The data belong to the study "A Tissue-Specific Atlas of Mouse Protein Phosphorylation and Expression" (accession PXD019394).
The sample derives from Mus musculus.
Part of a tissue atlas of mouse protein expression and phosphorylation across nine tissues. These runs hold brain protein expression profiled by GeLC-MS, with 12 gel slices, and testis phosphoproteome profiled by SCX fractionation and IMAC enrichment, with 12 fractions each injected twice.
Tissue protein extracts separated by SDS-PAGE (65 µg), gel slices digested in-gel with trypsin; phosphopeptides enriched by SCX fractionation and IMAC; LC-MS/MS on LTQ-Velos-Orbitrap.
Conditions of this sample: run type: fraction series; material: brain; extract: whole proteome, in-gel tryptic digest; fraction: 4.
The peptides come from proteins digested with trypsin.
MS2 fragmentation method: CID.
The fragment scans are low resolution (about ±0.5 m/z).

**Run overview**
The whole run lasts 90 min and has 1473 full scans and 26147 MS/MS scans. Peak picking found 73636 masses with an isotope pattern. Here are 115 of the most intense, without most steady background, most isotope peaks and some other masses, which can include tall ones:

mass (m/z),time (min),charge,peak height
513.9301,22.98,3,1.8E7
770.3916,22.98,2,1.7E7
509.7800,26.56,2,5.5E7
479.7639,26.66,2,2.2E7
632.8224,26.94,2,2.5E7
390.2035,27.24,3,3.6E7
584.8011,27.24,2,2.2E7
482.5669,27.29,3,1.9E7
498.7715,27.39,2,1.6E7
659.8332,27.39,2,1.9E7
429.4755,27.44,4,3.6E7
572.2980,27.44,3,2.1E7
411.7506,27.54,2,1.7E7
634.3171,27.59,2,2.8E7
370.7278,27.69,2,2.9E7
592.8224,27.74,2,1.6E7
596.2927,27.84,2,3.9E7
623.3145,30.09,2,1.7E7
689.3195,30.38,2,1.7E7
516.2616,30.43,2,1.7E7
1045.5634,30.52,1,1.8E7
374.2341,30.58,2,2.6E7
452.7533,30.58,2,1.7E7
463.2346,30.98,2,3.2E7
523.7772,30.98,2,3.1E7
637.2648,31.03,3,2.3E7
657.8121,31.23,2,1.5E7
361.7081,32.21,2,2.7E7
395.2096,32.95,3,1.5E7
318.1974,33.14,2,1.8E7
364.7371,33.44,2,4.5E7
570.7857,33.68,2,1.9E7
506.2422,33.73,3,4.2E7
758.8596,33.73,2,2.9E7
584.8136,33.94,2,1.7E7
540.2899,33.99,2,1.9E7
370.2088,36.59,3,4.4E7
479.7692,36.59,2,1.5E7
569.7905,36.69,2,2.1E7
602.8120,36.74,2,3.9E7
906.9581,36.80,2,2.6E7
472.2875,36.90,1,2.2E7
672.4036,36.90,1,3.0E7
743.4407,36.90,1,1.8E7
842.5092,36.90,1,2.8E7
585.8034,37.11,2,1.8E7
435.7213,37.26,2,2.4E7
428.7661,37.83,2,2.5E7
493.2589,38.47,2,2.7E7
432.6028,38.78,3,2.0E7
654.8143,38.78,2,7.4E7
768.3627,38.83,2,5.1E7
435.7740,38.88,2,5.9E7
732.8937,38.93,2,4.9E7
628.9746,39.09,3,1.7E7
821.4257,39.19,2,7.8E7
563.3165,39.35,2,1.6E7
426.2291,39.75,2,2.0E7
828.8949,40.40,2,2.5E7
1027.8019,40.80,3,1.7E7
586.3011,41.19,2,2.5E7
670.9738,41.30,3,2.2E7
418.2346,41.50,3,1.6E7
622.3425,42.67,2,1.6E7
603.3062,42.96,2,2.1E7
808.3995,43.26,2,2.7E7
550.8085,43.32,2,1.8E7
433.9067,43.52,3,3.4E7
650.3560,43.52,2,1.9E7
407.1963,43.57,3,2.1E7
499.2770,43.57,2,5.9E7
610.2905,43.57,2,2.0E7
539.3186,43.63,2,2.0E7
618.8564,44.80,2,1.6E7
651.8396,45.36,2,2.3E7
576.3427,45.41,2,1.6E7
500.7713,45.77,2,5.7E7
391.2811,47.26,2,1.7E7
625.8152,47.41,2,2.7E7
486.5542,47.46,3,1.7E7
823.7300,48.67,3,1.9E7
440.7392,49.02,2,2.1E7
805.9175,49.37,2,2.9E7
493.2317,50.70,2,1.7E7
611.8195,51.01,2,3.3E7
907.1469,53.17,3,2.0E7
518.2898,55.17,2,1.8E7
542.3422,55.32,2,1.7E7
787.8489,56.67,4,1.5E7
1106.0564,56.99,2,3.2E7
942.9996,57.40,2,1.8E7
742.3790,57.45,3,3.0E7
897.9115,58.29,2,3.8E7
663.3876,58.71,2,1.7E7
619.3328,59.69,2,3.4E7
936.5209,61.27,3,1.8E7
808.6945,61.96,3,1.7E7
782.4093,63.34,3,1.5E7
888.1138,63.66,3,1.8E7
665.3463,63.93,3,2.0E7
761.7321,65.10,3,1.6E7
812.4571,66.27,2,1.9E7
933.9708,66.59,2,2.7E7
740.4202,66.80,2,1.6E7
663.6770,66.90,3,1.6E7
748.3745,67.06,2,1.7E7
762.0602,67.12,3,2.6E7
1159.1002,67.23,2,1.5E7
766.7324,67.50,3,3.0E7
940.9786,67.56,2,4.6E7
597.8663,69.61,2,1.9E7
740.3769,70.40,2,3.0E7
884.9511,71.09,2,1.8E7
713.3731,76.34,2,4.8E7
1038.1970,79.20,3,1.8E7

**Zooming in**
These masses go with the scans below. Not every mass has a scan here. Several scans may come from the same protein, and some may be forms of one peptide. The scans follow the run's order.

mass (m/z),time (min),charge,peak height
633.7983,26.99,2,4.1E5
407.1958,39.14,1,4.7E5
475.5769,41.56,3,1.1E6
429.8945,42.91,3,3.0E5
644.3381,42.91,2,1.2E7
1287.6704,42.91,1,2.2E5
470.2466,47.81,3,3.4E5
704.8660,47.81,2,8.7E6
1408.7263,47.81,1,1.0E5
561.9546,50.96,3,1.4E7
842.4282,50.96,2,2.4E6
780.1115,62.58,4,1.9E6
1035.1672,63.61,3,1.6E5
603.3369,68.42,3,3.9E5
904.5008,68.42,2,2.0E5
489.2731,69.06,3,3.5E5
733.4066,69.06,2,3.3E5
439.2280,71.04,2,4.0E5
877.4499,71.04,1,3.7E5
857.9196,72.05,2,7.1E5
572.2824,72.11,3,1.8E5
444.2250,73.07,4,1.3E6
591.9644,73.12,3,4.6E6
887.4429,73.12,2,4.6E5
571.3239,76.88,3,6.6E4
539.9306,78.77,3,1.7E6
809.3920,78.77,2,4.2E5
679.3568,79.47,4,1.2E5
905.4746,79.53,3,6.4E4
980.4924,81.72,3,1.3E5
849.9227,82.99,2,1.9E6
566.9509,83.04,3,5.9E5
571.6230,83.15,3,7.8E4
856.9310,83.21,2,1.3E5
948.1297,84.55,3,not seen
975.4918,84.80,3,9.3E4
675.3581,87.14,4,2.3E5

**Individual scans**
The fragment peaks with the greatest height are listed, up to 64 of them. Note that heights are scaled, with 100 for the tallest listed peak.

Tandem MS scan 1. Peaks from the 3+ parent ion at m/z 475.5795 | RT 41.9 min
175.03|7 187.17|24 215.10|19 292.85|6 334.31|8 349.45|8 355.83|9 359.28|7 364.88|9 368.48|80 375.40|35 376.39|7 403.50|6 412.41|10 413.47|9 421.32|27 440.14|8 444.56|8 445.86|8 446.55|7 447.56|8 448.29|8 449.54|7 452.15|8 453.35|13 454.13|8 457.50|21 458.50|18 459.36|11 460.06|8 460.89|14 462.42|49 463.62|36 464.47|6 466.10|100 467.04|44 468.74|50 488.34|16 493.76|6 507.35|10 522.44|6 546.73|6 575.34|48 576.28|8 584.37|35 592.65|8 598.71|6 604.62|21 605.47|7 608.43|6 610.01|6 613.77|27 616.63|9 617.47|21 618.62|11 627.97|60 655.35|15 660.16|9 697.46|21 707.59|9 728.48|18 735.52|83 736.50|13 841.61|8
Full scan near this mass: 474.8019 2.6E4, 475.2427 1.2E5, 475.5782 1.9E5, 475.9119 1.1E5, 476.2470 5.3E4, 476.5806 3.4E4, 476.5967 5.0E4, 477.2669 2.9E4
Putative peptide: AVGPSSTQLYM[Oxidation]VR (0.99)
From: Cytoplasmic FMR1-interacting protein 2 (Cyfip2, Q5SQX6) (or a close relative)
Peak labels: 175.03 -> y1, 421.32 -> y3, 584.37 -> y4, 697.46 -> y5, 349.45 -> y5(2+), 507.35 -> y8(2+), 627.97 -> y11(2+), 728.48 -> b8, 364.88 -> b8(2+), 841.61 -> b9, 355.83 -> b8-H2O(2+), 412.41 -> b5 or b9-H2O(2+)

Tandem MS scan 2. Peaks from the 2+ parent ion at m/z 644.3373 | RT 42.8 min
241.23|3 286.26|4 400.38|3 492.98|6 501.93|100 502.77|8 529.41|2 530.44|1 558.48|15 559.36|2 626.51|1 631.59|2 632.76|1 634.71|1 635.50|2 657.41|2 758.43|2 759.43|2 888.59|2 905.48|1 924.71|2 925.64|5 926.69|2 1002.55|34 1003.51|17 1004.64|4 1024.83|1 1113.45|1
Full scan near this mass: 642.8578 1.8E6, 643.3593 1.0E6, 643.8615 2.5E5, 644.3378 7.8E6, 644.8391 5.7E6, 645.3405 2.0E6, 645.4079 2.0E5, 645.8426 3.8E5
Putative peptide: TAIPFTQEPQR (0.99)
From: Cytoplasmic FMR1-interacting protein 2 (Cyfip2, Q5SQX6)
Peak labels: 400.38 -> y3, 529.41 -> y4, 1002.55 -> y8, 501.93 -> y8(2+), 558.48 -> y9(2+), 759.43 -> b7, 492.98 -> y8-H2O(2+), 635.50 -> precursor-H2O(2+), 1003.51 -> y8 iso1

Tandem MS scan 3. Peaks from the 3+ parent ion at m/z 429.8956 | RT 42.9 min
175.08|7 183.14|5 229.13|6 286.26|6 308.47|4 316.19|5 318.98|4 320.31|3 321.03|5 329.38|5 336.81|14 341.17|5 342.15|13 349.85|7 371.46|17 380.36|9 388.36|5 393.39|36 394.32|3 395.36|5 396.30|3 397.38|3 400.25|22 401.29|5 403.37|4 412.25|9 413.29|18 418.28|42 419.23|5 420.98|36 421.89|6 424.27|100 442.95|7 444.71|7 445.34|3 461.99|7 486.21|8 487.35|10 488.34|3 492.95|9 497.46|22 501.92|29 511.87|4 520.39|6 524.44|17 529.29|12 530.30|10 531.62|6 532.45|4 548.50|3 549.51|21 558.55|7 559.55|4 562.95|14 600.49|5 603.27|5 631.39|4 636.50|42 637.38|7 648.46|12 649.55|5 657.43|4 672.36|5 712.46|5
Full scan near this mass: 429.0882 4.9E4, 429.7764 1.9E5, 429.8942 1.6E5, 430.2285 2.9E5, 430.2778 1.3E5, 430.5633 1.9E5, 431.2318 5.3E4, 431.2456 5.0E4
Same neutral mass as scan 2, in a different charge state and at about the same time. Shared peaks include that scan's y3, y4 and y8(2+).
Putative peptide: TAIPFTQEPQR (0.99)
From: Cytoplasmic FMR1-interacting protein 2 (Cyfip2, Q5SQX6)
Peak labels: 175.08 -> y1, 400.25 -> y3, 529.29 -> y4, 657.43 -> y5, 501.92 -> y8(2+), 631.39 -> b6, 549.51 -> y9-H2O(2+), 371.46 -> b7-H2O(2+) or y6-NH3(2+), 424.27 -> precursor-H2O(3+), 401.29 -> y3 iso1

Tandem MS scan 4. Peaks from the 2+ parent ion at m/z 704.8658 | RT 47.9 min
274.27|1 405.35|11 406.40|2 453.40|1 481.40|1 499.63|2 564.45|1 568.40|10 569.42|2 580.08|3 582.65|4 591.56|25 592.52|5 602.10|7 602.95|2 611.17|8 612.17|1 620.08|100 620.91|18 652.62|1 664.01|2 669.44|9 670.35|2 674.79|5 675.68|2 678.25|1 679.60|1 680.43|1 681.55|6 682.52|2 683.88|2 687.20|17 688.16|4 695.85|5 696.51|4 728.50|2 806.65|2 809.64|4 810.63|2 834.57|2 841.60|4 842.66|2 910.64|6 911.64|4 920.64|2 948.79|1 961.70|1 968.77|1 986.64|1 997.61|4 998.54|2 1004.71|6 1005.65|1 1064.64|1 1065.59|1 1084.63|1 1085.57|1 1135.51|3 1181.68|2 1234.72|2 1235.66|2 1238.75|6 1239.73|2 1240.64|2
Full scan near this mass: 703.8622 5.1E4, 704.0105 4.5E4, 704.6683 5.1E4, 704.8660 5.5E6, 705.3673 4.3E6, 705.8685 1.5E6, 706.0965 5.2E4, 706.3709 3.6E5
Compared with scan 1, this peptide measures about 16.00 Da lighter. Shared peaks include scan 1's b8 and b9. Shifted by that mass, divided by the ion's charge: scan 1's y3 to 405.35, y4 to 568.40, y5 to 681.55, y11(2+) to 620.08.
Putative peptide: AVGPSSTQLYMVR (0.99)
From: Cytoplasmic FMR1-interacting protein 2 (Cyfip2, Q5SQX6) (or a close relative)
Peak labels: 274.27 -> y2, 405.35 -> y3, 568.40 -> y4, 681.55 -> y5, 809.64 -> y6, 910.64 -> y7, 997.61 -> y8, 591.56 -> y10(2+), 1238.75 -> y11, 620.08 -> y11(2+), 669.44 -> y12(2+), 728.50 -> b8, 841.60 -> b9, 1004.71 -> b10, 1234.72 -> b12, 611.17 -> y11-H2O(2+), 406.40 -> y3 iso1, 569.42 -> y4 iso1, 682.52 -> y5 iso1, 810.63 -> y6 iso1, 842.66 -> b9 iso1, 911.64 -> y7 iso1, 998.54 -> y8 iso1, 1005.65 -> b10 iso1, 1235.66 -> b12 iso1, 1239.73 -> y11 iso1

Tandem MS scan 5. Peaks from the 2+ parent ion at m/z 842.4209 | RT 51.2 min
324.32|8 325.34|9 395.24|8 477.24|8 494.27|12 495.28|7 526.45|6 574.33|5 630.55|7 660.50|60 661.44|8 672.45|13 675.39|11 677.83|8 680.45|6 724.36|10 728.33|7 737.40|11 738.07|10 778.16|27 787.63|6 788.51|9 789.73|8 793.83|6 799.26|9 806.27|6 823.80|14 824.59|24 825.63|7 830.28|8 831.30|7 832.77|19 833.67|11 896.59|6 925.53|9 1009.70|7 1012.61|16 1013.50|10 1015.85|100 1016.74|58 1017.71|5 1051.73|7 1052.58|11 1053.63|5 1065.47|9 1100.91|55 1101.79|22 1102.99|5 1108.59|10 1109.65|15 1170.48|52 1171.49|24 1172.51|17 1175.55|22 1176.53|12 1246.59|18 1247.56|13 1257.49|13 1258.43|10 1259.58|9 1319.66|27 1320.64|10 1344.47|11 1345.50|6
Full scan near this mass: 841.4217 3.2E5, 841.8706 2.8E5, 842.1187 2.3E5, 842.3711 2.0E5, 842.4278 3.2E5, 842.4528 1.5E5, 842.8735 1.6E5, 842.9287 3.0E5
Putative peptide: PLNIAYSHIYSSYR (0.90)
From: Cytoplasmic FMR1-interacting protein 2 (Cyfip2, Q5SQX6)
Peak labels: 675.39 -> y5, 788.51 -> y6, 925.53 -> y7, 1012.61 -> y8, 1175.55 -> y9, 1246.59 -> y10, 680.45 -> y11(2+), 737.40 -> y12(2+), 325.34 -> b3, 672.45 -> b6, 896.59 -> b8, 1009.70 -> b9, 630.55 -> b11(2+), 494.27 -> y4-H2O, 1013.50 -> y8 iso1, 1176.53 -> y9 iso1, 1247.56 -> y10 iso1

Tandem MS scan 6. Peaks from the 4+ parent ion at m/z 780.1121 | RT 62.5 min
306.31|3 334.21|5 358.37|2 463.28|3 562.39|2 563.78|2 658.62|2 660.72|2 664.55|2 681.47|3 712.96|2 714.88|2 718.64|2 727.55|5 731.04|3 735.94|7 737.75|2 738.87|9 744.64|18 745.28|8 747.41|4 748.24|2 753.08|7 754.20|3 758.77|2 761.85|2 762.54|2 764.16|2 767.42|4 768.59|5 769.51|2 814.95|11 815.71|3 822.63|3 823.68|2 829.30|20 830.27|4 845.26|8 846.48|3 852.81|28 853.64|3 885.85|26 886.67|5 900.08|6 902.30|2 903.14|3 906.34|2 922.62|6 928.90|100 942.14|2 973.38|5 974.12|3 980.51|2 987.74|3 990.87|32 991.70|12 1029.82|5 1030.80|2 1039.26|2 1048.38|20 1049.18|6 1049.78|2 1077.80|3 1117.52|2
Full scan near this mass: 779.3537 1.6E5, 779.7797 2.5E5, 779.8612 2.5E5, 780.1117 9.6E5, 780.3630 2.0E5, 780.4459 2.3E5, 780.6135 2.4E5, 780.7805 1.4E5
Putative peptide: FWEVISDEHGIDPTGTYHGDSDLQLER with an M+1 precursor (0.90)
Peak labels: 987.74 -> y18(2+), 814.95 -> y22(3+), 852.81 -> y23(3+), 885.85 -> y24(3+), 928.90 -> y25(3+), 990.87 -> y26(3+), 334.21 -> b2, 463.28 -> b3, 762.54 -> b6

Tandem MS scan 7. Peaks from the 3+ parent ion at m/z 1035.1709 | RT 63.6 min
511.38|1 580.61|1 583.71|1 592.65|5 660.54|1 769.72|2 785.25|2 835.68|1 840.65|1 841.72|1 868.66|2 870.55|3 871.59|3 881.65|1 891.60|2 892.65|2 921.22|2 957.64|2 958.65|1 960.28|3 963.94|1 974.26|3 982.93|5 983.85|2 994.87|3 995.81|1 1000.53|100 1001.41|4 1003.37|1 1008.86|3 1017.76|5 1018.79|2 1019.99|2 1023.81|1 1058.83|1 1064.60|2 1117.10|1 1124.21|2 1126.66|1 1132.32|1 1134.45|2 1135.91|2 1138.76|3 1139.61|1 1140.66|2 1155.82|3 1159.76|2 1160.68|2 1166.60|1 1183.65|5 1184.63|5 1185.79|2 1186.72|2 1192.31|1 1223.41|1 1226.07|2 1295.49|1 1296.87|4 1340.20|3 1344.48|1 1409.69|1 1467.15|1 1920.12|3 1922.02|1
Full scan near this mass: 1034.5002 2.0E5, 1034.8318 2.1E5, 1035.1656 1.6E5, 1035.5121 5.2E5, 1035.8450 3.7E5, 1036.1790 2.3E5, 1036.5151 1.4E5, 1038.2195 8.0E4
Putative peptide: YIFSPGGLSESPGQLEQQ[Deamidated]PESPLNENQR with an M+1 precursor (0.45); alternatively YIFSPGGLSESPGQLEQ[Deamidated]QPESPLNENQR with an M+1 precursor (0.20); alternatively YIFSPGGLSESPGQ[Deamidated]LEQQPESPLNENQR with an M+1 precursor (0.10)
From: Tyrosine-protein kinase receptor TYRO3 (Tyro3, P55144), if the peptide is right
Peak labels (first sequence): 870.55 -> y7, 957.64 -> y8, 1183.65 -> y10, 592.65 -> y10(2+), 982.93 -> y17(2+), 1296.87 -> y24(2+), 1340.20 -> y25(2+), 1138.76 -> b11, 1920.12 -> b18, 974.26 -> y17-H2O(2+), 1017.76 -> y18-H2O(2+), 958.65 -> y8 iso1, 1139.61 -> b11 iso1

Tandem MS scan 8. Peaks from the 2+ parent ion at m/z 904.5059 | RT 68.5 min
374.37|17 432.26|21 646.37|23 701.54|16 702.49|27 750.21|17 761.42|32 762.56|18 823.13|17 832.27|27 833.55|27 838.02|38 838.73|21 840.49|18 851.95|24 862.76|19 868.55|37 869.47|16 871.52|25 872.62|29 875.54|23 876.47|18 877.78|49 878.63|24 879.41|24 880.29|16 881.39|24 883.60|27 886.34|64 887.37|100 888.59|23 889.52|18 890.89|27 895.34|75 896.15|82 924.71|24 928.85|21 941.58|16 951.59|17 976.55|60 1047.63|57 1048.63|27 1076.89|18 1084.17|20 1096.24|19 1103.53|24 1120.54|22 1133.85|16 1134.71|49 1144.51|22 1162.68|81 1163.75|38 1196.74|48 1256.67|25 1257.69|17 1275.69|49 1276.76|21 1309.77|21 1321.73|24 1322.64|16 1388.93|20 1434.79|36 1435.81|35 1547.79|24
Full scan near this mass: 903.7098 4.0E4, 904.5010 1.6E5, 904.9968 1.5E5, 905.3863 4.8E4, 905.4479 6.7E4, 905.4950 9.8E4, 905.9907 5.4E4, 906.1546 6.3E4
Putative peptide: KYQILN[Deamidated]NEVFAILNK (0.95)
From: Cytoplasmic FMR1-interacting protein 2 (Cyfip2, Q5SQX6)
Peak labels: 374.37 -> y3, 1047.63 -> y9, 1162.68 -> y10, 1275.69 -> y11, 1388.93 -> y12, 840.49 -> y14(2+), 646.37 -> b5, 761.42 -> b6, 875.54 -> b7, 1103.53 -> b9, 1321.73 -> b11, 1434.79 -> b12, 1547.79 -> b13, 895.34 -> precursor-H2O(2+), 762.56 -> b6 iso1, 1048.63 -> y9 iso1, 1163.75 -> y10 iso1, 1276.76 -> y11 iso1, 1322.64 -> b11 iso1, 1435.81 -> b12 iso1

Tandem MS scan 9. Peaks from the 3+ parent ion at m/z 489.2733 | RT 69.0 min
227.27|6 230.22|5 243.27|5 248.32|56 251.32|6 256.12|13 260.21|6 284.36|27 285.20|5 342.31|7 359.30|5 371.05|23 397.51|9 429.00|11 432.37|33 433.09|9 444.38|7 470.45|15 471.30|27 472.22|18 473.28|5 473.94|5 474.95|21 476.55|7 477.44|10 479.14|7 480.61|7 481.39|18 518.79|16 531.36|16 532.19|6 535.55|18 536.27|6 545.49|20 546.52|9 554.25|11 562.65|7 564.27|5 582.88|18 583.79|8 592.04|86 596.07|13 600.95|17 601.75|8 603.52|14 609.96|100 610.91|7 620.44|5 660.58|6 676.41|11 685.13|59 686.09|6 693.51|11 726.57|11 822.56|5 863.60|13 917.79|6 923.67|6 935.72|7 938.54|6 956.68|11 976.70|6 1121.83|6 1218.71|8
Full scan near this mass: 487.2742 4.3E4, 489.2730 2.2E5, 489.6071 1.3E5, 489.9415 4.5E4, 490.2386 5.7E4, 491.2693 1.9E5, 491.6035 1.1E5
Putative peptide: PWILTDHILETK (0.99)
From: Cytoplasmic FMR1-interacting protein 2 (Cyfip2, Q5SQX6) (or a close relative)
Peak labels: 248.32 -> y2, 603.52 -> y5, 371.05 -> y6(2+), 956.68 -> y8, 479.14 -> y8(2+), 535.55 -> y9(2+), 592.04 -> y10(2+), 685.13 -> y11(2+), 284.36 -> b2, 726.57 -> b6, 863.60 -> b7, 432.37 -> b7(2+), 976.70 -> b8, 545.49 -> b9(2+), 1218.71 -> b10, 609.96 -> b10(2+), 660.58 -> b11(2+), 230.22 -> y2-H2O, 359.30 -> y3-H2O, 600.95 -> b10-H2O(2+)

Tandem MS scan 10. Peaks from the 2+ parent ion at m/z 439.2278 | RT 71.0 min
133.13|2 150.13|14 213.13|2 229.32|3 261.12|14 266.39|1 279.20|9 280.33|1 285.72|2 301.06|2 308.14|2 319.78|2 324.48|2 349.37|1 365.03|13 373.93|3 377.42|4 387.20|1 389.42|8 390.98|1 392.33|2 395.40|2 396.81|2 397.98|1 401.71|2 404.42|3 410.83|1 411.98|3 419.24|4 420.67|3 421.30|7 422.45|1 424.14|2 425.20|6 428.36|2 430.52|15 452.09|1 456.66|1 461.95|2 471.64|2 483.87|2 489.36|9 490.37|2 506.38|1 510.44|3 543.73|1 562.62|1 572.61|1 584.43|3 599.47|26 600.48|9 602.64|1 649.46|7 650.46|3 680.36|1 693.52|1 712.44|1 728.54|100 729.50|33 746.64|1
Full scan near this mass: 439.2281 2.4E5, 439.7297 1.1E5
Putative peptide: IQFPIEM (0.90)
From: Cytoplasmic FMR1-interacting protein 2 (Cyfip2, Q5SQX6) (or a close relative)
Peak labels: 150.13 -> y1, 279.20 -> y2, 392.33 -> y3, 489.36 -> y4, 389.42 -> b3, 599.47 -> b5, 728.54 -> b6, 261.12 -> y2-H2O, 430.52 -> precursor-H2O(2+), 490.37 -> y4 iso1, 600.48 -> b5 iso1, 729.50 -> b6 iso1

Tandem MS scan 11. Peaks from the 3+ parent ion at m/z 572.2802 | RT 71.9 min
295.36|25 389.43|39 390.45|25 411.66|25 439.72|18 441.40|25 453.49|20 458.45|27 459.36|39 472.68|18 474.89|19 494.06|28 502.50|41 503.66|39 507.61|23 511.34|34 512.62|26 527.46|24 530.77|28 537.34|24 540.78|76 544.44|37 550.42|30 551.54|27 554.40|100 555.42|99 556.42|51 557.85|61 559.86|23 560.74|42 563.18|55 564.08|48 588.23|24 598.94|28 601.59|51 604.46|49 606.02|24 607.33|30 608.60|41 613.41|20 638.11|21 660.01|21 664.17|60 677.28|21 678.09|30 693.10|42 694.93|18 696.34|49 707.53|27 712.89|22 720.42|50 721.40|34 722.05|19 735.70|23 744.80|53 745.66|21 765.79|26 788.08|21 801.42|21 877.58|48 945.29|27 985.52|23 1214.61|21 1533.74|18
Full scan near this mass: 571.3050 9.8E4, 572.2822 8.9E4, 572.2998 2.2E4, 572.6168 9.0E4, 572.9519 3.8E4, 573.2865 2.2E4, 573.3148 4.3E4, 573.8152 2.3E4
Putative peptide: LC[Carbamidomethyl]C[Carbamidomethyl]GLSM[Oxidation]FEVILTR (0.99)
From: Cytoplasmic FMR1-interacting protein 2 (Cyfip2, Q5SQX6) (or a close relative)
Peak labels: 389.43 -> y3, 502.50 -> y4, 601.59 -> y5, 877.58 -> y7, 439.72 -> y7(2+), 801.42 -> y13(2+), 604.46 -> b5, 985.52 -> b8, 557.85 -> b9(2+), 607.33 -> b10(2+), 664.17 -> b11(2+), 720.42 -> b12(2+)

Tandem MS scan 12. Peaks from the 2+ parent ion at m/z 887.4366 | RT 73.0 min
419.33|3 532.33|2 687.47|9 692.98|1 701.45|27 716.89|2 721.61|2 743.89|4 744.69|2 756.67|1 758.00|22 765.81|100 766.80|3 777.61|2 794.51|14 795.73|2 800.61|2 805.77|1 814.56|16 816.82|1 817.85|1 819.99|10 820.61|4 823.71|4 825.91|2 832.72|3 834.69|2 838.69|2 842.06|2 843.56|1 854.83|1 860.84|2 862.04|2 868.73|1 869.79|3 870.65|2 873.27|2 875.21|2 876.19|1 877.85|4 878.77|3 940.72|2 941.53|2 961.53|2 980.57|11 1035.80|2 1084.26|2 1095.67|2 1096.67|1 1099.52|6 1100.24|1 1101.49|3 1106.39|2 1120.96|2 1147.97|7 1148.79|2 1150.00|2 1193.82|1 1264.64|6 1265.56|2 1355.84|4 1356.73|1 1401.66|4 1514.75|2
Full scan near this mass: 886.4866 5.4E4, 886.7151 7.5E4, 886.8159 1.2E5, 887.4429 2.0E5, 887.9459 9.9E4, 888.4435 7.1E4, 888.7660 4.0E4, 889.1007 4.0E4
Putative peptide: RFDLFDFC[Carbamidomethyl]YHLLK (0.90)
From: Cytoplasmic FMR1-interacting protein 2 (Cyfip2, Q5SQX6)
Peak labels: 980.57 -> y7, 1095.67 -> y8, 1355.84 -> y10, 419.33 -> b3, 794.51 -> b6, 941.53 -> b7, 1101.49 -> b8, 1264.64 -> b9, 1401.66 -> b10, 701.45 -> b10(2+), 758.00 -> b11(2+), 814.56 -> b12(2+), 1096.67 -> y8 iso1, 1265.56 -> b9 iso1, 1356.73 -> y10 iso1

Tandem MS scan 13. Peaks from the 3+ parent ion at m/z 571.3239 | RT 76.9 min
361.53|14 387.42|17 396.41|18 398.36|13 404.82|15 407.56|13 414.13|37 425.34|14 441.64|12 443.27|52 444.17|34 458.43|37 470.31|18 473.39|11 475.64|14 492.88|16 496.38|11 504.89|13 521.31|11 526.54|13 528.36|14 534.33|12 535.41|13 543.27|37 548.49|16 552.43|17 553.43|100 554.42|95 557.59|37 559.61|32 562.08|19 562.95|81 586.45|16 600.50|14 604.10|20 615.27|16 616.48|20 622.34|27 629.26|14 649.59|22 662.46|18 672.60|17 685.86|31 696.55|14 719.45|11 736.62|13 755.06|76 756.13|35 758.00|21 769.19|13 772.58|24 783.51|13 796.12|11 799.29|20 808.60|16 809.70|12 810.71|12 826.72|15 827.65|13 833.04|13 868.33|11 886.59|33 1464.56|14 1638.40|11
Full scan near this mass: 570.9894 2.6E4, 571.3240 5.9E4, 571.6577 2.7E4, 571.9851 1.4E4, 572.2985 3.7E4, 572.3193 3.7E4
Putative peptide: IGENPFNLPLQTLVR with an M+1 precursor (0.99)
From: Tyrosine-protein kinase receptor TYRO3 (Tyro3, P55144)
Peak labels: 387.42 -> y3, 616.48 -> y5, 826.72 -> y7, 649.59 -> y11(2+), 772.58 -> b7, 443.27 -> b8(2+), 548.49 -> b10(2+), 719.45 -> b13(2+), 769.19 -> b14(2+), 414.13 -> y7(2+) or b4, 470.31 -> y8(2+) or y4-H2O

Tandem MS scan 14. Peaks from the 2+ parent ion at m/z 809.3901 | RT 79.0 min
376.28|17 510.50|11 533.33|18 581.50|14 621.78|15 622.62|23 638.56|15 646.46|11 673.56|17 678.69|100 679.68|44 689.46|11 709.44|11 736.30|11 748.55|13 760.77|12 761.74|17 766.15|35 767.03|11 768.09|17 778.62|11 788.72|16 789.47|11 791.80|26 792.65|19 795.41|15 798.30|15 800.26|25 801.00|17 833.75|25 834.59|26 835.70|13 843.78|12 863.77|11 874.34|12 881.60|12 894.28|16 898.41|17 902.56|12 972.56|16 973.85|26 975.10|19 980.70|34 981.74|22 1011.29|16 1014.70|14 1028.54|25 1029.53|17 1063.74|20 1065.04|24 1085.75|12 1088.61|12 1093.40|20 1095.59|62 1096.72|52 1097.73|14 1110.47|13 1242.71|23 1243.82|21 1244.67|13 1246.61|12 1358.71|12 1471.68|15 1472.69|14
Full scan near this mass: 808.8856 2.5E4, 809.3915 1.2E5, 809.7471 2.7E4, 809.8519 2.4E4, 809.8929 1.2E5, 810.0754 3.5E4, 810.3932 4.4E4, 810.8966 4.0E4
Putative peptide: FDLFDFC[Carbamidomethyl]YHLLK (0.99)
From: Cytoplasmic FMR1-interacting protein 2 (Cyfip2, Q5SQX6)
Peak labels: 510.50 -> y4, 673.56 -> y5, 980.70 -> y7, 1095.59 -> y8, 1242.71 -> y9, 678.69 -> y10(2+), 376.28 -> b3, 1358.71 -> b10, 1471.68 -> b11, 981.74 -> y7 iso1, 1096.72 -> y8 iso1, 1243.82 -> y9 iso1, 1472.69 -> b11 iso1

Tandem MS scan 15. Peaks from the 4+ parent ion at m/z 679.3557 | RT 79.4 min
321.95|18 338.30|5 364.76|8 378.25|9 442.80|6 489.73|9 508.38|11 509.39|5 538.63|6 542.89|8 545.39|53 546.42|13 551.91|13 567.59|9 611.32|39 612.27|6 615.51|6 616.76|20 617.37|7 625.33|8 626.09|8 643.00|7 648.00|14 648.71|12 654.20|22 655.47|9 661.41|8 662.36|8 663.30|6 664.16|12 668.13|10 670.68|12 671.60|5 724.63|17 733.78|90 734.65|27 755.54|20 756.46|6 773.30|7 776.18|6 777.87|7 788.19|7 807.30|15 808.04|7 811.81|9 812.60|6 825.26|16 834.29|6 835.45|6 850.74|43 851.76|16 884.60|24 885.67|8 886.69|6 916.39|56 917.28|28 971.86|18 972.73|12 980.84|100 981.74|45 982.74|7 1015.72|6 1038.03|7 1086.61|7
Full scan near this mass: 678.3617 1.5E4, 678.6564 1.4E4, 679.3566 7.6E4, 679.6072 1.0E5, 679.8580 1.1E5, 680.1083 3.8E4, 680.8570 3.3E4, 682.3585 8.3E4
Putative peptide: RIQFPIEMSM[Oxidation]PWILTDHILETK (0.90)
From: Cytoplasmic FMR1-interacting protein 2 (Cyfip2, Q5SQX6) (or a close relative)
Peak labels: 733.78 -> y12(2+), 489.73 -> y12(3+), 807.30 -> y13(2+), 850.74 -> y14(2+), 567.59 -> y14(3+), 916.39 -> y15(2+), 611.32 -> y15(3+), 980.84 -> y16(2+), 654.20 -> y16(3+), 545.39 -> b4, 321.95 -> b5(2+), 755.54 -> b6, 378.25 -> b6(2+), 884.60 -> b7, 442.80 -> b7(2+), 1015.72 -> b8, 508.38 -> b8(2+), 551.91 -> b9(2+), 546.42 -> b4 iso1, 756.46 -> b6 iso1, 885.67 -> b7 iso1

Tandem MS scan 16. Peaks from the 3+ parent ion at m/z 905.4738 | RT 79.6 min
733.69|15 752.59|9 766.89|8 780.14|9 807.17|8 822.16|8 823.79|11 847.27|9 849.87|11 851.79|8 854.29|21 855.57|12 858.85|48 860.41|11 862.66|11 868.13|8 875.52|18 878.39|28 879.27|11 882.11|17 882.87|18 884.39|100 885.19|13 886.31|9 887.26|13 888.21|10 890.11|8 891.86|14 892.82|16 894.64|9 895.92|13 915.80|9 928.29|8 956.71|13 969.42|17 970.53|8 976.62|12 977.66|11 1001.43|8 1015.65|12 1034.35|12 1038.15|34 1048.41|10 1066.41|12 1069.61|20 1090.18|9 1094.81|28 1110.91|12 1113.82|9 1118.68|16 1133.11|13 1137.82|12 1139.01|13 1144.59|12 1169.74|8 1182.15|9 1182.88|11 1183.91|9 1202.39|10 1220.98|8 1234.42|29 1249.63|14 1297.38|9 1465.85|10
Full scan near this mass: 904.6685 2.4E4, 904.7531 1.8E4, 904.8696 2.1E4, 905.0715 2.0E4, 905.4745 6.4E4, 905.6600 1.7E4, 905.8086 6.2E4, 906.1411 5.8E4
The same neutral mass as scan 15, at another charge and at about the same time. Shared peaks include scan 15's b7, b8, y12(2+) and y13(2+).
Putative peptide: RIQFPIEMSM[Oxidation]PWILTDHILETK (0.60); alternatively RIQFPIEM[Oxidation]SMPWILTDHILETK (0.25)
Same sequence; the site is what is uncertain.
From: Cytoplasmic FMR1-interacting protein 2 (Cyfip2, Q5SQX6) (or a close relative)
Peak labels (first sequence): 855.57 -> y7, 956.71 -> y8, 1069.61 -> y9, 1182.88 -> y10, 1465.85 -> y12, 733.69 -> y12(2+), 807.17 -> y13(2+), 884.39 -> b7, 1015.65 -> b8, 1249.63 -> b10, 766.89 -> b12(2+), 1169.74 -> b19(2+), 1234.42 -> b20(2+), 1183.91 -> y10 iso1

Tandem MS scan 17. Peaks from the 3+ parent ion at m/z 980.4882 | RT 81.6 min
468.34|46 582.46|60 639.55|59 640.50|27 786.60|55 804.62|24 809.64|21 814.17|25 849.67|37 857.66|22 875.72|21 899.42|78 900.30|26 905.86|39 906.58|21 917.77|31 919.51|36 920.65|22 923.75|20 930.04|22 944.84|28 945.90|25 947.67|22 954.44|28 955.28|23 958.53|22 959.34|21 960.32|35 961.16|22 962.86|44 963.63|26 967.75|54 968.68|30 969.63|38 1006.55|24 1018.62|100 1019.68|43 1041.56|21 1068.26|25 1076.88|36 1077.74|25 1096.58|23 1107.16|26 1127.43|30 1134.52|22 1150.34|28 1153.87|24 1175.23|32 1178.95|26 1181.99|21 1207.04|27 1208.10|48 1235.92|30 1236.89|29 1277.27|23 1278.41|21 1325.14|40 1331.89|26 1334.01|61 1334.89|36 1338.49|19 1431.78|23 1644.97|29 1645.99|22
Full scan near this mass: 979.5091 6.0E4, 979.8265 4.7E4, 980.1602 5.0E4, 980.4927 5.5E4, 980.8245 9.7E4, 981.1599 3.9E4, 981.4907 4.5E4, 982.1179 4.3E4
Putative peptide: LM[Oxidation]TVVAGPDPVNTTFLNFMAVQDDTVK (0.85)
From: 1-phosphatidylinositol 4,5-bisphosphate phosphodiesterase beta-3 (Plcb3, P51432)
Peak labels: 804.62 -> y7, 1006.55 -> y9, 1096.58 -> b11, 967.75 -> b18(2+), 958.53 -> b18-H2O(2+)

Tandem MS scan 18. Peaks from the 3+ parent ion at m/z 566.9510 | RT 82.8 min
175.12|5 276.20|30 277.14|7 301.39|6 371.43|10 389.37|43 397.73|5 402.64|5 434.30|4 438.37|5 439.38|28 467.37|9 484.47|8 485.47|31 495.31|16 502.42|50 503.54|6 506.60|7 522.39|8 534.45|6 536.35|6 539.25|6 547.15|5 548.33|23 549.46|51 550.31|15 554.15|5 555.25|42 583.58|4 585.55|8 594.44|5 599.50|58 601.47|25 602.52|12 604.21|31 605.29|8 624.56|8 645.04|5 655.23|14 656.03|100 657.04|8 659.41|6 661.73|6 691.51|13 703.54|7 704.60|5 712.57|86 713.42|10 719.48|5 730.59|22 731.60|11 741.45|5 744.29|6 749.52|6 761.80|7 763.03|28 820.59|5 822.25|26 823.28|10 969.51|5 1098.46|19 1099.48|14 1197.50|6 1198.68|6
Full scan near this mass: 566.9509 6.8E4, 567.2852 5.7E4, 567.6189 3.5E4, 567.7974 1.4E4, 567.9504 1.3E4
Compared with scan 11, the neutral mass is about 15.99 Da lighter. Shared peaks include that scan's b5, y3, y4, y5 and y7(2+). Moved by the same mass, divided by the ion's charge: that scan's b8 to 969.51, b9(2+) to 549.46, b10(2+) to 599.50, b11(2+) to 656.03, b12(2+) to 712.57.
Putative peptide: LC[Carbamidomethyl]C[Carbamidomethyl]GLSMFEVILTR (0.99)
From: Cytoplasmic FMR1-interacting protein 2 (Cyfip2, Q5SQX6) (or a close relative)
Peak labels: 175.12 -> y1, 276.20 -> y2, 389.37 -> y3, 502.42 -> y4, 601.47 -> y5, 301.39 -> y5(2+), 730.59 -> y6, 439.38 -> y7(2+), 548.33 -> y9(2+), 434.30 -> b3, 604.21 -> b5, 691.51 -> b6, 822.25 -> b7, 969.51 -> b8, 485.47 -> b8(2+), 1098.46 -> b9, 549.46 -> b9(2+), 1197.50 -> b10, 599.50 -> b10(2+), 656.03 -> b11(2+), 712.57 -> b12(2+), 763.03 -> b13(2+), 371.43 -> y3-H2O, 484.47 -> y4-H2O, 583.58 -> y5-H2O, 703.54 -> b12-H2O(2+), 503.54 -> y4 iso1, 602.52 -> y5 iso1, 605.29 -> b5 iso1, 731.60 -> y6 iso1, 823.28 -> b7 iso1, 1099.48 -> b9 iso1, 1198.68 -> b10 iso1

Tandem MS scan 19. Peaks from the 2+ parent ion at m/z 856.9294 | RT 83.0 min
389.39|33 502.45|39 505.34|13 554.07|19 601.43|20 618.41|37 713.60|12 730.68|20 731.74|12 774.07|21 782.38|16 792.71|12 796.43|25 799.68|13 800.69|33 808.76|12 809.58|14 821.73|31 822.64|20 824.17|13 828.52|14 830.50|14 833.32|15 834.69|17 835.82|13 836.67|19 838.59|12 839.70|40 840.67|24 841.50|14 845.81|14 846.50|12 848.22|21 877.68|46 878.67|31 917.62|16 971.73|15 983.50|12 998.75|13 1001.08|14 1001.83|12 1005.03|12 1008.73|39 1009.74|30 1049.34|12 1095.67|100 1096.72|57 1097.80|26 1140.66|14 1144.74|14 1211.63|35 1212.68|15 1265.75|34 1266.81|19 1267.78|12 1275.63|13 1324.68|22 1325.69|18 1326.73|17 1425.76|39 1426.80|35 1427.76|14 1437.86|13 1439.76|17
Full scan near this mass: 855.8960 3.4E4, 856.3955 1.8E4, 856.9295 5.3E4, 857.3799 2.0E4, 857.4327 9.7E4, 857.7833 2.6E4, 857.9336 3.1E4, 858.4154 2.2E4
Compared with scan 18, this peptide measures about 14.01 Da heavier. The peaks in common include scan 18's y3, y4, y5 and y6. Moved by the same mass: that scan's b5 to 618.41, b8 to 983.50, b10 to 1211.63.
Putative peptide: LC[Propionamide]C[Carbamidomethyl]GLSMFEVILTR (0.90)
From: Cytoplasmic FMR1-interacting protein 2 (Cyfip2, Q5SQX6) (or a close relative)
Peak labels: 389.39 -> y3, 502.45 -> y4, 601.43 -> y5, 730.68 -> y6, 877.68 -> y7, 1008.73 -> y8, 1095.67 -> y9, 1265.75 -> y11, 1425.76 -> y12, 800.69 -> y13(2+), 505.34 -> b4, 618.41 -> b5, 983.50 -> b8, 1211.63 -> b10, 1324.68 -> b11, 1437.86 -> b12, 713.60 -> y12(2+) or y6-NH3, 848.22 -> precursor-H2O(2+), 731.74 -> y6 iso1, 878.67 -> y7 iso1, 1009.74 -> y8 iso1, 1096.72 -> y9 iso1, 1212.68 -> b10 iso1, 1266.81 -> y11 iso1, 1325.69 -> b11 iso1, 1426.80 -> y12 iso1

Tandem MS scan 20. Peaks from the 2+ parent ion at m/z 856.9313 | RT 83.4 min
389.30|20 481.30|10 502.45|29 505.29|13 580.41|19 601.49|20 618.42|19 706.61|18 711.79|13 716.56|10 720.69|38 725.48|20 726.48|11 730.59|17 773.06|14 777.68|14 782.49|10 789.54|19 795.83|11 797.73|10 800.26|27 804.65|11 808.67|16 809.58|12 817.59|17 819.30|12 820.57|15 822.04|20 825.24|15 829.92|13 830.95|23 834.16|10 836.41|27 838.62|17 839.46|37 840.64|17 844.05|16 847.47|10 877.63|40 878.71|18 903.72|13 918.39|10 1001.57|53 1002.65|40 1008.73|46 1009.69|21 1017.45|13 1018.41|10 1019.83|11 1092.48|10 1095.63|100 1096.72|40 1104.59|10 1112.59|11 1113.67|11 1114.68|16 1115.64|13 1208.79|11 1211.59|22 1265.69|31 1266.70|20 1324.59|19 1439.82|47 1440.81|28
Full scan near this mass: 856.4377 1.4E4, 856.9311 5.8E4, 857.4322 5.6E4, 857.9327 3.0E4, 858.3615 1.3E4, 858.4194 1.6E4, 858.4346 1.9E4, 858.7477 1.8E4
The same precursor as scan 19 and at about the same time. A modification may sit on another residue here, which would move the fragments between the two sites. Shared peaks include scan 19's y3, y4, y5, y6, y7, y8, y9 and y11.
Putative peptide: LC[Carbamidomethyl]C[Propionamide]GLSMFEVILTR (0.90)
From: Cytoplasmic FMR1-interacting protein 2 (Cyfip2, Q5SQX6) (or a close relative)
Peak labels: 389.30 -> y3, 502.45 -> y4, 601.49 -> y5, 730.59 -> y6, 877.63 -> y7, 1008.73 -> y8, 1095.63 -> y9, 1208.79 -> y10, 1265.69 -> y11, 1439.82 -> y12, 720.69 -> y12(2+), 505.29 -> b4, 618.42 -> b5, 836.41 -> b7, 1112.59 -> b9, 1211.59 -> b10, 1324.59 -> b11, 878.71 -> y7 iso1, 1009.69 -> y8 iso1, 1096.72 -> y9 iso1, 1266.70 -> y11 iso1, 1440.81 -> y12 iso1

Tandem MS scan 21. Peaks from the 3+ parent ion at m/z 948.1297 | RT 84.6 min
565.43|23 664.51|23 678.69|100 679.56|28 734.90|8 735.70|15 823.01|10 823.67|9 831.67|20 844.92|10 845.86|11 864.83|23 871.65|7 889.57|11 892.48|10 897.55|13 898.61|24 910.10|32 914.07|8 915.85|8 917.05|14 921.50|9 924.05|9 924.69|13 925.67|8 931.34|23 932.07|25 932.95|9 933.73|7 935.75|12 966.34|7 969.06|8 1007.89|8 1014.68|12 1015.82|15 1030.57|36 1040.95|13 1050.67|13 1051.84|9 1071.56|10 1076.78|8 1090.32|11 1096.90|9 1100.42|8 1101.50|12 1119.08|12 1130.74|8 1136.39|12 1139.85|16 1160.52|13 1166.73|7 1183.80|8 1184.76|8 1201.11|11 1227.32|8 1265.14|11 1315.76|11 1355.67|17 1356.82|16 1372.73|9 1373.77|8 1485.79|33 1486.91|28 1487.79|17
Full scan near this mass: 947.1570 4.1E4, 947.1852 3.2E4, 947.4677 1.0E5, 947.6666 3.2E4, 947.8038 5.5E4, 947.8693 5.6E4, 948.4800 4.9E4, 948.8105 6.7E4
Putative peptide: TDSGLILEWEEVIPEDPGEGPLGPYK with an M+2 precursor (0.45)
From: Tyrosine-protein kinase receptor TYRO3 (Tyro3, P55144), if the peptide is right
Peak labels: 1014.68 -> y10, 565.43 -> y11(2+), 1355.67 -> y13, 678.69 -> y13(2+), 1372.73 -> b12, 1485.79 -> b13, 1356.82 -> y13 iso1, 1373.77 -> b12 iso1, 1486.91 -> b13 iso1

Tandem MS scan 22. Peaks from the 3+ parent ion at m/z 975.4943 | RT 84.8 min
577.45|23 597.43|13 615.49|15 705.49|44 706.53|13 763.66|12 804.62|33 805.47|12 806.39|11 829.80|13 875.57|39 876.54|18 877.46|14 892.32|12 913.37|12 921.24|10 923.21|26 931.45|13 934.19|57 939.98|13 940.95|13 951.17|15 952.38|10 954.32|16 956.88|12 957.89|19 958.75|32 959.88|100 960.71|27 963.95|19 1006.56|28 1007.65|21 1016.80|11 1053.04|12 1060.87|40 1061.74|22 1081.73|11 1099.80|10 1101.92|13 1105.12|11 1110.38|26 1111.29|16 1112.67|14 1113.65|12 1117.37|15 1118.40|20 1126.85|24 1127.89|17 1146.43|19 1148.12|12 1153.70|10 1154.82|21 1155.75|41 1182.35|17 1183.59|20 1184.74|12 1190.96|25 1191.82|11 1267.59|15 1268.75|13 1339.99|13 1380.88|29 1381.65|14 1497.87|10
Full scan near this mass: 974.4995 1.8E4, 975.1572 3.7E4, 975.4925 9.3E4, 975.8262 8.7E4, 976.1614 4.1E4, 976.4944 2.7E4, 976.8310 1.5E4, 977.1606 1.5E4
Putative peptide: LMTVVAGPDPVN[Deamidated]TTFLNFMAVQDDTVK (0.50); alternatively LMTVVAGPDPVNTTFLN[Deamidated]FMAVQDDTVK (0.20); alternatively LMTVVAGPDPVNTTFLNFMAVQDDTVK with an M+1 precursor (0.10)
From: 1-phosphatidylinositol 4,5-bisphosphate phosphodiesterase beta-3 (Plcb3, P51432), if the peptide is right
Peak labels (first sequence): 577.45 -> y5, 705.49 -> y6, 804.62 -> y7, 875.57 -> y8, 1006.56 -> y9, 1153.70 -> y10, 1267.59 -> y11, 923.21 -> y16(2+), 1155.75 -> y21(2+), 615.49 -> b6, 829.80 -> b16(2+), 959.88 -> b18(2+), 1060.87 -> b20(2+), 951.17 -> b18-H2O(2+), 1016.80 -> b19-H2O(2+), 706.53 -> y6 iso1, 805.47 -> y7 iso1, 876.54 -> y8 iso1, 1007.65 -> y9 iso1, 1268.75 -> y11 iso1

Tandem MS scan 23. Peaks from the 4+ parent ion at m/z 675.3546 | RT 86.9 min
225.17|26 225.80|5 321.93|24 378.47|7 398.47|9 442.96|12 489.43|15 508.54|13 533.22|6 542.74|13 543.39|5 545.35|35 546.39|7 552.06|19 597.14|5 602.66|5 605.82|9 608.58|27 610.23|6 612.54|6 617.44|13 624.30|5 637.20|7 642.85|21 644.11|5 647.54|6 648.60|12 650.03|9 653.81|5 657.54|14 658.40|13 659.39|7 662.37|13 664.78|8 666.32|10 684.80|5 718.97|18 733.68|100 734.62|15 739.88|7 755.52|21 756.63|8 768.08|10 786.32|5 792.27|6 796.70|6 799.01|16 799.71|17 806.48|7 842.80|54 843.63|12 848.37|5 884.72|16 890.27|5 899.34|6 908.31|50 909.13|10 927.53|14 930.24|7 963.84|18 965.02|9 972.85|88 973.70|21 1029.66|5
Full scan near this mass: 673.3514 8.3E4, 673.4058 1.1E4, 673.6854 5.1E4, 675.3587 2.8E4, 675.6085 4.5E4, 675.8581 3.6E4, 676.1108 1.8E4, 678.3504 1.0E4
Relative to scan 15, this peptide measures about 16.00 Da lighter. Shared peaks include scan 15's b5(2+), b6, b6(2+), b7, b7(2+), b8(2+), b9(2+) and y12(2+). Shifted by that mass, divided by the ion's charge: scan 15's y13(2+) to 799.01, y14(2+) to 842.80, y15(2+) to 908.31, y15(3+) to 605.82, y16(2+) to 972.85.
Putative peptide: RIQFPIEMSMPWILTDHILETK (0.90)
From: Cytoplasmic FMR1-interacting protein 2 (Cyfip2, Q5SQX6) (or a close relative)
Peak labels: 733.68 -> y12(2+), 799.01 -> y13(2+), 842.80 -> y14(2+), 908.31 -> y15(2+), 605.82 -> y15(3+), 972.85 -> y16(2+), 718.97 -> y18(3+), 768.08 -> y19(3+), 398.47 -> b3, 545.35 -> b4, 321.93 -> b5(2+), 755.52 -> b6, 378.47 -> b6(2+), 884.72 -> b7, 442.96 -> b7(2+), 508.54 -> b8(2+), 552.06 -> b9(2+), 617.44 -> b10(2+), 666.32 -> b11(2+), 546.39 -> b4 iso1, 756.63 -> b6 iso1

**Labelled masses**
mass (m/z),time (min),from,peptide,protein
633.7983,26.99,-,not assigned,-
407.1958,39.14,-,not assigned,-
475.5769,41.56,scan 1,AVGPSSTQLYM[Oxidation]VR,Cyfip2 (or a close relative)
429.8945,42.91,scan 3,TAIPFTQEPQR,Cyfip2
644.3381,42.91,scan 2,TAIPFTQEPQR,Cyfip2
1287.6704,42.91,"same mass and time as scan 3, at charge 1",TAIPFTQEPQR,Cyfip2
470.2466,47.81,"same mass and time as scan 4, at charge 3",AVGPSSTQLYMVR,Cyfip2 (or a close relative)
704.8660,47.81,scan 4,AVGPSSTQLYMVR,Cyfip2 (or a close relative)
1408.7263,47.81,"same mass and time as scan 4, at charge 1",AVGPSSTQLYMVR,Cyfip2 (or a close relative)
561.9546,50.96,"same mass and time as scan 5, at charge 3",PLNIAYSHIYSSYR,Cyfip2
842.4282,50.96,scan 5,PLNIAYSHIYSSYR,Cyfip2
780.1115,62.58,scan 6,FWEVISDEHGIDPTGTYHGDSDLQLER with an M+1 precursor,-
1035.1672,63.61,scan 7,YIFSPGGLSESPGQLEQQ[Deamidated]PESPLNENQR with an M+1 precursor (only a guess),"Tyro3, if the peptide is right"
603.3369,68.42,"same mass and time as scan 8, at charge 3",KYQILN[Deamidated]NEVFAILNK,Cyfip2
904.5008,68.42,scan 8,KYQILN[Deamidated]NEVFAILNK,Cyfip2
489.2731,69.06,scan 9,PWILTDHILETK,Cyfip2 (or a close relative)
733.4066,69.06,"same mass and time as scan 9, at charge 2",PWILTDHILETK,Cyfip2 (or a close relative)
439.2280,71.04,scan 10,IQFPIEM,Cyfip2 (or a close relative)
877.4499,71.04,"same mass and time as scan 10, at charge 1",IQFPIEM,Cyfip2 (or a close relative)
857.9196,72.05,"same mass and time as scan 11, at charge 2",LC[Carbamidomethyl]C[Carbamidomethyl]GLSM[Oxidation]FEVILTR,Cyfip2 (or a close relative)
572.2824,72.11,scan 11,LC[Carbamidomethyl]C[Carbamidomethyl]GLSM[Oxidation]FEVILTR,Cyfip2 (or a close relative)
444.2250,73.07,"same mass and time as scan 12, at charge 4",RFDLFDFC[Carbamidomethyl]YHLLK,Cyfip2
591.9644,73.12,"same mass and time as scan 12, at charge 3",RFDLFDFC[Carbamidomethyl]YHLLK,Cyfip2
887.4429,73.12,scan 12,RFDLFDFC[Carbamidomethyl]YHLLK,Cyfip2
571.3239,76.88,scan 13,IGENPFNLPLQTLVR with an M+1 precursor,Tyro3
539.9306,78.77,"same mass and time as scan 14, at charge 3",FDLFDFC[Carbamidomethyl]YHLLK,Cyfip2
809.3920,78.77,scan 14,FDLFDFC[Carbamidomethyl]YHLLK,Cyfip2
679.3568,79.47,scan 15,RIQFPIEMSM[Oxidation]PWILTDHILETK,Cyfip2 (or a close relative)
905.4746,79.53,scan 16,RIQFPIEMSM[Oxidation]PWILTDHILETK (site uncertain),Cyfip2 (or a close relative)
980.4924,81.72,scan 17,LM[Oxidation]TVVAGPDPVNTTFLNFMAVQDDTVK,Plcb3
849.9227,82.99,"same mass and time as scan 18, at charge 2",LC[Carbamidomethyl]C[Carbamidomethyl]GLSMFEVILTR,Cyfip2 (or a close relative)
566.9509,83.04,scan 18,LC[Carbamidomethyl]C[Carbamidomethyl]GLSMFEVILTR,Cyfip2 (or a close relative)
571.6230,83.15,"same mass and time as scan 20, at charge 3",LC[Carbamidomethyl]C[Propionamide]GLSMFEVILTR,Cyfip2 (or a close relative)
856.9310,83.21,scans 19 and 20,LC[Carbamidomethyl]C[Propionamide]GLSMFEVILTR,Cyfip2 (or a close relative)
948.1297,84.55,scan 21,TDSGLILEWEEVIPEDPGEGPLGPYK with an M+2 precursor (only a guess),"Tyro3, if the peptide is right"
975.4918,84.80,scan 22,LMTVVAGPDPVN[Deamidated]TTFLNFMAVQDDTVK (only a guess),"Plcb3, if the peptide is right"
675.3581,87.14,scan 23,RIQFPIEMSMPWILTDHILETK,Cyfip2 (or a close relative)

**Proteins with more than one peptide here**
- Scans 1, 2, 3, 4, 5, 8, 9, 10, 11, 12, 14, 15, 16, 18, 19, 20 and 23: 10 peptides of Cytoplasmic FMR1-interacting protein 2 (Cyfip2, Q5SQX6). These scans cover residues 550-562, 634-655, 866-876, 892-905, 1085-1098, 1172-1184 and 1209-1223 of its 1253 residues. 5 of the peptides could also come from a close relative.